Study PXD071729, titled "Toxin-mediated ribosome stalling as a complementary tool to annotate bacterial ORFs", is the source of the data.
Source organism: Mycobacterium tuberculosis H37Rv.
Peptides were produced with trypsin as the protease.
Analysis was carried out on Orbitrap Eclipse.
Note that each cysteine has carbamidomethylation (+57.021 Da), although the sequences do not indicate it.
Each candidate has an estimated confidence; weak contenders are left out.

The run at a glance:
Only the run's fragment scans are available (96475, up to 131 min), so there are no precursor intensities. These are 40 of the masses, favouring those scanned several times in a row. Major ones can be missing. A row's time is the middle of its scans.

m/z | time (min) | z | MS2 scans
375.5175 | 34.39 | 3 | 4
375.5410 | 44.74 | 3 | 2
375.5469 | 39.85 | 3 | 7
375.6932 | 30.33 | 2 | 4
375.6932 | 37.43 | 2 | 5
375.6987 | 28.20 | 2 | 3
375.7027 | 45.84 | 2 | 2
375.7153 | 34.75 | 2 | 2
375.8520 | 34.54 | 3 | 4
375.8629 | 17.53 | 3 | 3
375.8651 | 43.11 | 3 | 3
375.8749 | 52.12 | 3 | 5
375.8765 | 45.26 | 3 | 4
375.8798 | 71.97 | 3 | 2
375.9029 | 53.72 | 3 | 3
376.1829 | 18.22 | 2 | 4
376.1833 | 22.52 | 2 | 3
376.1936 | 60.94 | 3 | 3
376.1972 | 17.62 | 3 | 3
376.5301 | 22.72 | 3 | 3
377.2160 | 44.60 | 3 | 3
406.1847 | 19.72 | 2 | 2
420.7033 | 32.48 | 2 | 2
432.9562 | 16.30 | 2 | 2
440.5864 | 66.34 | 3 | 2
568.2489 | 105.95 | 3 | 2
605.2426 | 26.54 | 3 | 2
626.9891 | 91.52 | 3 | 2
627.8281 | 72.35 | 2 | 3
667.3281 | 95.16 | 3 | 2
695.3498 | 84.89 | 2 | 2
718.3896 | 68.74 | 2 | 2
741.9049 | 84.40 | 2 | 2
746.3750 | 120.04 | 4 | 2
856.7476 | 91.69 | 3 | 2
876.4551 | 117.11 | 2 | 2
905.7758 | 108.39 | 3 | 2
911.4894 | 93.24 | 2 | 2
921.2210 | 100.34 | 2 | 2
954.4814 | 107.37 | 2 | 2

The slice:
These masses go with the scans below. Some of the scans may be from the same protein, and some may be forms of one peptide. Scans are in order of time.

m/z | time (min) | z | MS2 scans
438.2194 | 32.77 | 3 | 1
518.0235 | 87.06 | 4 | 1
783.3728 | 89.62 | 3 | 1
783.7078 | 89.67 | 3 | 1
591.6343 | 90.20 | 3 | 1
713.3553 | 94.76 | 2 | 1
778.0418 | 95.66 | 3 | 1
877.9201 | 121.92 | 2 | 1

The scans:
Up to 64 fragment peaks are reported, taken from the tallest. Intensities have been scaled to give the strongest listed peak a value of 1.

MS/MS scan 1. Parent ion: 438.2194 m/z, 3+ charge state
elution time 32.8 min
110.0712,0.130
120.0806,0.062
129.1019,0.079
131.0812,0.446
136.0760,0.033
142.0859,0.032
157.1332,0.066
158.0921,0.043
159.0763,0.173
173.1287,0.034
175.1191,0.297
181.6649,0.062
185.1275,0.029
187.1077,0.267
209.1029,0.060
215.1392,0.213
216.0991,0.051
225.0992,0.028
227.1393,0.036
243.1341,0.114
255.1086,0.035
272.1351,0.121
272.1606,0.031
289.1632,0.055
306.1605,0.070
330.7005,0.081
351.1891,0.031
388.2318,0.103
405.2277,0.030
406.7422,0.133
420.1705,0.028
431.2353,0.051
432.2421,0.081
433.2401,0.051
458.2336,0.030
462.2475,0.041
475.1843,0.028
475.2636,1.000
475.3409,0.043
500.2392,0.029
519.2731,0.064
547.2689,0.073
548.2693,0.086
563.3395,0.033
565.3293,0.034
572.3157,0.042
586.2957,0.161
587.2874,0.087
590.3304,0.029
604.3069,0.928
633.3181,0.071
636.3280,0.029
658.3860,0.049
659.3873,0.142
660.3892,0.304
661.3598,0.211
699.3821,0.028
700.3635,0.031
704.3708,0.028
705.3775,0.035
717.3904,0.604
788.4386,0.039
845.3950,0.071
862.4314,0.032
Ion assignments:
mz,ion
175.1191,y1 +R
306.1605,y2 +M
405.2277,y3 +V
462.2475,y4 +G
519.2731,y5 +G
633.3181,y6 +N
862.4314,y9 +SAA
500.2392,y10²⁺ +H
243.1341,b2 +LE
158.0921,y1-NH3
845.3950,y9-NH3
215.1392,a2
110.0712,imm H
Peptide call: LEAHSAANGGVMR (99%)
Probable co-eluting peptide: SALESVNR, charge 2, m/z 438.23; its peaks: b2 159.0763, b3 272.1606, y2 289.1632, y3 388.2318, y4 475.2636, y5 604.3069, y6 717.3904

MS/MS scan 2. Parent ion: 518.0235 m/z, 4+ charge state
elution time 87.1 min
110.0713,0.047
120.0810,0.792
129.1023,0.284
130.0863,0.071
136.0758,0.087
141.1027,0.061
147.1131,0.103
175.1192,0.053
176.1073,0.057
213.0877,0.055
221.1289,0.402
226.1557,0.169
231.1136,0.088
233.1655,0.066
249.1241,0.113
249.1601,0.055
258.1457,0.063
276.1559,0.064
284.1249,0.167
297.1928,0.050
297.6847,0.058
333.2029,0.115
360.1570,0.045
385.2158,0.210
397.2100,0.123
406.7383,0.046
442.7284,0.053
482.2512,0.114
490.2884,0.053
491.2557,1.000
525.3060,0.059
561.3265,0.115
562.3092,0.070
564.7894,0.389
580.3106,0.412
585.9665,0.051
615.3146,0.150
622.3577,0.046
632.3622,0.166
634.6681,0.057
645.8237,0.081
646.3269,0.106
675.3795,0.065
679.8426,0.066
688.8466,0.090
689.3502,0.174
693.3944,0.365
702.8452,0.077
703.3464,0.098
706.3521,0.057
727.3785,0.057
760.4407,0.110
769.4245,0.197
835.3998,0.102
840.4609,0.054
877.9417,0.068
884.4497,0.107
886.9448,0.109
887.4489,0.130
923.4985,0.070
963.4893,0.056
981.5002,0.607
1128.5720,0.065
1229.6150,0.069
Ion assignments:
mz,ion
147.1131,y1 +K
276.1559,y2 +E
490.2884,y4 +TL
561.3265,y5 +A
632.3622,y6 +A
769.4245,y7 +H
385.2158,y7²⁺
884.4497,y8 +D
442.7284,y8²⁺
981.5002,y9 +P
491.2557,y9²⁺
1128.5720,y10 +F
564.7894,y10²⁺
1229.6150,y11 +T
615.3146,y11²⁺
688.8466,y12²⁺ +F
886.9448,y16²⁺
297.1928,b3 +APK
580.3106,b6 +PGE
693.3944,b7 +L
840.4609,b8 +F
129.1023,y1-H2O
130.0863,y1-NH3
258.1457,y2-H2O
963.4893,y9-H2O
482.2512,y9-H2O²⁺
679.8426,y12-H2O²⁺
877.9417,y16-H2O²⁺
675.3795,b7-H2O
923.4985,b9-H2O
141.1027,a2
213.0877,int(PD)
221.1289,int(FT-CO)
226.1557,int(PK)
231.1136,int(FT-H2O)
249.1241,int(FT)
284.1249,int(PGE)
360.1570,int(FPD)
397.2100,int(PGEL)
622.3577,int(PKPGEL)
110.0713,imm H
120.0810,imm F
887.4489,y16²⁺ M+1
Peptide call: APKPGELFTFPDHAATLEK (99%)

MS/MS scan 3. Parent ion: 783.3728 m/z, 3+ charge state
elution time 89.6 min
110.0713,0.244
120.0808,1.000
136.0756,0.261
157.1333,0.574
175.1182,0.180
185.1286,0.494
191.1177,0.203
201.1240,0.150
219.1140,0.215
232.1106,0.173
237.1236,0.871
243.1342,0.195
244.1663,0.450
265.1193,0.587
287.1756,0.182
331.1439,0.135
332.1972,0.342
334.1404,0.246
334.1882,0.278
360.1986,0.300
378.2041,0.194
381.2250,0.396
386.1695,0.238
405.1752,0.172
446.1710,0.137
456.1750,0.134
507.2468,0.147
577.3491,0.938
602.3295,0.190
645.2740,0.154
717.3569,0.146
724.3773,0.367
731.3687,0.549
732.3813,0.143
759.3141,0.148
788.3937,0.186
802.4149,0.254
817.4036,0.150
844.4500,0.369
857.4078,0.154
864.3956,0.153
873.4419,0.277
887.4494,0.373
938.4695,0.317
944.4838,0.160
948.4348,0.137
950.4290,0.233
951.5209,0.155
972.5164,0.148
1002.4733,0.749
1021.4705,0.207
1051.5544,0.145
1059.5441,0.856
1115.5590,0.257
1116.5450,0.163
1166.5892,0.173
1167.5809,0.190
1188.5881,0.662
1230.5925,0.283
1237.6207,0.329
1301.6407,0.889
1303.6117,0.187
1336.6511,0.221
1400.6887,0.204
Ion assignments:
mz,ion
244.1663,y2 +PK
381.2250,y3 +H
191.1177,y3²⁺
577.3491,y5 +PV
724.3773,y6 +M[Oxidation]
887.4494,y7 +Y
1002.4733,y8 +D
1115.5590,y9 +I
1230.5925,y10 +D
1301.6407,y11 +A
1400.6887,y12 +V
185.1286,b2 +LA
332.1972,b3 +F
717.3569,b7
788.3937,b8 +A
948.4348,b9 +C
938.4695,y8-CH4SO
1051.5544,y9-CH4SO
1166.5892,y10-CH4SO
1237.6207,y11-CH4SO
157.1333,a2
219.1140,int(AF)
331.1439,int(ACV)
334.1404,int(FAD)
334.1882,int(PVH)
386.1695,int(ADAQ)
405.1752,int(AFAD)
446.1710,int(CVAD)
110.0713,imm H
120.0808,imm F
136.0756,imm Y
Peptide call: LAFADAQACVADIDYM[Oxidation]PVHPK (99%)

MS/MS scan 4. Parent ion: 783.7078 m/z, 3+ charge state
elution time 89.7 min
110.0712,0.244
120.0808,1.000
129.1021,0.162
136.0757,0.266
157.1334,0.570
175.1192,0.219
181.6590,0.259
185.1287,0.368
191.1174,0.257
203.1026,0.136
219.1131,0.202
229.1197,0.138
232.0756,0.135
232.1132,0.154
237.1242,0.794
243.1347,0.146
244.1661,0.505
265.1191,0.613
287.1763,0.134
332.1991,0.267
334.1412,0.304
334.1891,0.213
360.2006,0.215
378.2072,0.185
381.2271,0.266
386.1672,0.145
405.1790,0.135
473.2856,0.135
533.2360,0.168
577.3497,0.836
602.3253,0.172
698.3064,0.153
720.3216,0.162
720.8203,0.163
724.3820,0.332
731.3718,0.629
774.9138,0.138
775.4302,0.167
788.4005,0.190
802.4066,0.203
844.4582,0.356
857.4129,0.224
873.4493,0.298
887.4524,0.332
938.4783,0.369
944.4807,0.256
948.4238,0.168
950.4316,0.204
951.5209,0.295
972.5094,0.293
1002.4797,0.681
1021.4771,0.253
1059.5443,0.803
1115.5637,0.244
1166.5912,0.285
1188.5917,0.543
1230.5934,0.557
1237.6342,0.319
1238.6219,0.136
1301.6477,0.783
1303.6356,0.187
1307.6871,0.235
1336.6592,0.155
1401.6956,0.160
Ion assignments:
mz,ion
244.1661,y2 +PK
381.2271,y3 +H
191.1174,y3²⁺
577.3497,y5 +PV
724.3820,y6 +M[Oxidation]
887.4524,y7 +Y
1002.4797,y8 +D
1115.5637,y9 +I
1230.5934,y10 +D
185.1287,b2 +LA
332.1991,b3 +F
788.4005,b8
948.4238,b9 +C
129.1021,y1-H2O
938.4783,y8-CH4SO
1166.5912,y10-CH4SO
1237.6342,y11-CH4SO
157.1334,a2
334.1412,int(FAD)
334.1891,int(PVH)
386.1672,int(ADAQ)
405.1790,int(AFAD)
110.0712,imm H
120.0808,imm F
136.0757,imm Y
Peptide call: LAFADAQACVADIDYM[Oxidation]PVHPK via the M+1 peak (99%)

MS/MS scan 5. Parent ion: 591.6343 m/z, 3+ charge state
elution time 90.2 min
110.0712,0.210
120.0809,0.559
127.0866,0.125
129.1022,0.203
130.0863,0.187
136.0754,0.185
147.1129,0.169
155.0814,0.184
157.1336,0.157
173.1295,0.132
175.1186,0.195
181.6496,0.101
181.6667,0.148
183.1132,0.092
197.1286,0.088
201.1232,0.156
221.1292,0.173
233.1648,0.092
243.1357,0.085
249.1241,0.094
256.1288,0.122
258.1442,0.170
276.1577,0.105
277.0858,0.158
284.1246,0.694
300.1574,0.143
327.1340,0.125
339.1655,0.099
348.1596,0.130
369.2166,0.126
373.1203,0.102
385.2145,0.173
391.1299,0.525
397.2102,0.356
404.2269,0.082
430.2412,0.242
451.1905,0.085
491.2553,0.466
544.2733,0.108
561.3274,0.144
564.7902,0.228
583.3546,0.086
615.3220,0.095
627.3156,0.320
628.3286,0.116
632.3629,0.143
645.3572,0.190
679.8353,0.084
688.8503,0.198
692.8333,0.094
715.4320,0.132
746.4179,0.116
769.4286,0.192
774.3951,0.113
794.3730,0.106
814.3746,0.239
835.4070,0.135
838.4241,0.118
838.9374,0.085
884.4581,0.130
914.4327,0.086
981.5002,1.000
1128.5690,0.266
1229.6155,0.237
Compared with scan 2, this peptide measures about 296.18 Da lighter. Shared peaks include that scan's y8, y9, y9²⁺, y10, y10²⁺, y11, y11²⁺ and y12²⁺. Shifted by that mass: that scan's b6 to 284.1246 (b3 here), b7 to 397.2102 (b4 here), b8 to 544.2733 (b5 here).
Ion assignments:
mz,ion
147.1129,y1 +K
276.1577,y2 +E
561.3274,y5 +ATL
632.3629,y6 +A
769.4286,y7 +H
385.2145,y7²⁺
884.4581,y8 +D
981.5002,y9 +P
491.2553,y9²⁺
1128.5690,y10 +F
564.7902,y10²⁺
1229.6155,y11 +T
615.3220,y11²⁺
688.8503,y12²⁺ +F
838.4241,y15²⁺ +GEL
155.0814,b2 +PG
284.1246,b3 +E
397.2102,b4 +L
544.2733,b5 +F
692.8333,b13²⁺
129.1022,y1-H2O
130.0863,y1-NH3
258.1442,y2-H2O
679.8353,y12-H2O²⁺
627.3156,b6-H2O
774.3951,b7-H2O
127.0866,a2
256.1288,a3
369.2166,a4
221.1292,int(FT-CO)
243.1357,int(EL)
249.1241,int(FT)
300.1574,int(GEL)
110.0712,imm H
120.0809,imm F
Peptide call: PGELFTFPDHAATLEK (99%)

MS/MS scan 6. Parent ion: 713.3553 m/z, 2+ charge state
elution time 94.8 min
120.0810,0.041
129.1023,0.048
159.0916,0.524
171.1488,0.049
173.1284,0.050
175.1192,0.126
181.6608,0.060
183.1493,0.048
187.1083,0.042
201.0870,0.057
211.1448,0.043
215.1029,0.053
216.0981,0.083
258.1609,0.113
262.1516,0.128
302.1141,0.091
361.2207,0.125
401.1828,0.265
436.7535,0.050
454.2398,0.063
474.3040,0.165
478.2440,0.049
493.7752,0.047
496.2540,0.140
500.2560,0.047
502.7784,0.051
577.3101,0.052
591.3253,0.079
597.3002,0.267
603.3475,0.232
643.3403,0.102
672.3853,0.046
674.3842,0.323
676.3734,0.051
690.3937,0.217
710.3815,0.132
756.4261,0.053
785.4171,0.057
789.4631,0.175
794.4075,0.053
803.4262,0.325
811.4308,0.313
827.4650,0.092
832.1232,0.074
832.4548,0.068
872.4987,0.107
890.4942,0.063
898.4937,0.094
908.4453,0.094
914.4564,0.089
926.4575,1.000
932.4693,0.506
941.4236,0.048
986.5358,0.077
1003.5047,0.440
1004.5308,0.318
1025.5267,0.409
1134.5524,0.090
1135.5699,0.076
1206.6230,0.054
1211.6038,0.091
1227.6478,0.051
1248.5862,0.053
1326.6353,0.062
Ion assignments:
mz,ion
175.1192,y1 +R
496.2540,y4 +GTY
597.3002,y5 +T
710.3815,y6 +I
811.4308,y7 +T
926.4575,y8 +D
1025.5267,y9 +V
1211.6038,y10 +W
1326.6353,y11 +D
215.1029,b2 +VD
401.1828,b3 +W
500.2560,b4 +V
478.2440,y4-H2O
794.4075,y7-NH3
908.4453,y8-H2O
187.1083,a2
302.1141,int(DW)
159.0916,imm W
Peptide call: VDWVDTITGTYR (99%)
Probable co-eluting peptide: LPHTAAVVTNMAEEAELVSR, charge 3, m/z 713.37; its peaks: b2 211.1448, y2 262.1516, y3 361.2207, y4 474.3040, b6 591.3253, y5 603.3475, y6 674.3842, b7 690.3937, b8 789.4631, y7 803.4262, y8 932.4693, y9 1003.5047, y10 1134.5524, y11 1248.5862

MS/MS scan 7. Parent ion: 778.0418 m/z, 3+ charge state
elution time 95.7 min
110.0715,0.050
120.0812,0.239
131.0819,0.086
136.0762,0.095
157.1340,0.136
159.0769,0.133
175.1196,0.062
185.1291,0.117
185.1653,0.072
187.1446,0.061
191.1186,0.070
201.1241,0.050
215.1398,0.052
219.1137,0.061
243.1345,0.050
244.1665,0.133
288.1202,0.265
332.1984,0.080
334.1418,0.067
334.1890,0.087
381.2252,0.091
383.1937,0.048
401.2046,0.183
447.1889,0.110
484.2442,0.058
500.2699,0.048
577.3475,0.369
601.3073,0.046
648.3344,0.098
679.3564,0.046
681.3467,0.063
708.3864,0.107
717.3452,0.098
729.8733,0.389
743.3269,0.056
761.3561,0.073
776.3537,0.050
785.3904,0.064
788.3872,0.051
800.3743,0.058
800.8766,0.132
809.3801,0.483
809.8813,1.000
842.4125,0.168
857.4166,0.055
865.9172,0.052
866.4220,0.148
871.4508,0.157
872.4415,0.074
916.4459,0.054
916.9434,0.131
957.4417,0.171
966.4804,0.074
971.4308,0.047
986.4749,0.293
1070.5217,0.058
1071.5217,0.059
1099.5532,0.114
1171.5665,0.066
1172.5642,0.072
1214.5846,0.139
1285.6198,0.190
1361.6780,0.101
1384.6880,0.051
Relative to scan 3, this peptide measures about 15.99 Da lighter. The peaks in common include that scan's b2, b3, b7, b8, y2, y3, y3²⁺ and y5. Shifted by that mass: scan 3's y6 to 708.3864, y7 to 871.4508, y8 to 986.4749, y9 to 1099.5532, y10 to 1214.5846.
Ion assignments:
mz,ion
244.1665,y2 +PK
381.2252,y3 +H
191.1186,y3²⁺
577.3475,y5 +PV
708.3864,y6 +M
871.4508,y7 +Y
986.4749,y8 +D
1099.5532,y9 +I
1214.5846,y10 +D
1285.6198,y11 +A
1384.6880,y12 +V
185.1291,b2 +LA
332.1984,b3 +F
717.3452,b7
788.3872,b8 +A
157.1340,a2
334.1418,int(FAD)
334.1890,int(PVH)
110.0715,imm H
120.0812,imm F
136.0762,imm Y
Peptide call: LAFADAQACVADIDYMPVHPK (99%)
Probable co-eluting peptide: SAELVTLPSFDTIDGHGETVSR, charge 3, m/z 777.72; its peaks: b2 159.0769, y1 175.1196, b3 288.1202, b4 401.2046, b5 500.2699, y6 648.3344, y7 785.3904, y8 842.4125, y9 957.4417, y10 1070.5217, y11 1171.5665

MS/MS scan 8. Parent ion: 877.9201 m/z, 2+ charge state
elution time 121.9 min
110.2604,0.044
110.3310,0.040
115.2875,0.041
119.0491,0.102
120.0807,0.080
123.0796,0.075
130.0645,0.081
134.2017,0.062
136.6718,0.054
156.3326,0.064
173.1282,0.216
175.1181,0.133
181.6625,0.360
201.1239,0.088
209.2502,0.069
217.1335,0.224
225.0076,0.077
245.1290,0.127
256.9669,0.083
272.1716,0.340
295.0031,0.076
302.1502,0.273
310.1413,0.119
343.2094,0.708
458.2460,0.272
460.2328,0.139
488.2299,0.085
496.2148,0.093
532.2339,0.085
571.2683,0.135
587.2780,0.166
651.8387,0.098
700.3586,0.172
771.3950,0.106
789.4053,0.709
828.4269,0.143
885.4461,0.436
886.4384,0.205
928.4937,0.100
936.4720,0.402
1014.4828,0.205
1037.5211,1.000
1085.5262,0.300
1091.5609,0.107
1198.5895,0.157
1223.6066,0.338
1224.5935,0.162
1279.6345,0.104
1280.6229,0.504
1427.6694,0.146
Ion assignments:
mz,ion
175.1181,y1 +R
272.1716,y2 +P
458.2460,y3 +W
789.4053,y6 +PYA
936.4720,y7 +F
1037.5211,y8 +T
1223.6066,y9 +W
1280.6229,y10 +G
1427.6694,y11 +F
532.2339,b5
460.2328,y7-NH3²⁺
310.1413,b3-H2O
217.1335,int(PF-CO)
245.1290,int(PF)
302.1502,int(PFG)
488.2299,int(PFGW)
120.0807,imm F
Peptide call: [Acetyl]-STPFGWTFPYAWPR (99%)
Probable co-eluting peptide: SLAETAELLYGTALLAEGGALEDPAR, charge 3, m/z 877.79; its peaks: b2 201.1239, y3 343.2094, y5 587.2780, y6 700.3586, y7 771.3950, y9 885.4461, b9 928.4937, y10 1014.4828, y11 1085.5262, b10 1091.5609

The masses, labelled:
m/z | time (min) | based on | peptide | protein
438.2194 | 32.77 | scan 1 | LEAHSAANGGVMR | ggtA
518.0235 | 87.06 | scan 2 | APKPGELFTFPDHAATLEK | ggtA
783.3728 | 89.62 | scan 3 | LAFADAQACVADIDYM[Oxidation]PVHPK | ggtA
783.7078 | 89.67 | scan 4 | LAFADAQACVADIDYM[Oxidation]PVHPK via the M+1 peak | ggtA
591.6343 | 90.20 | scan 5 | PGELFTFPDHAATLEK | ggtA
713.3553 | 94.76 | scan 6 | VDWVDTITGTYR | ggtA
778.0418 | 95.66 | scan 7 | LAFADAQACVADIDYMPVHPK | ggtA
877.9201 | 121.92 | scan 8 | [Acetyl]-STPFGWTFPYAWPR | ggtA

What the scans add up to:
- Scans 1, 2, 3, 4, 5, 6, 7 and 8: 6 peptides of Glutathione hydrolase proenzyme (ggtA, A0ABD4PUR2). These scans cover residues 2-15, 180-198, 216-228, 237-248 and 296-316 of its 527 residues.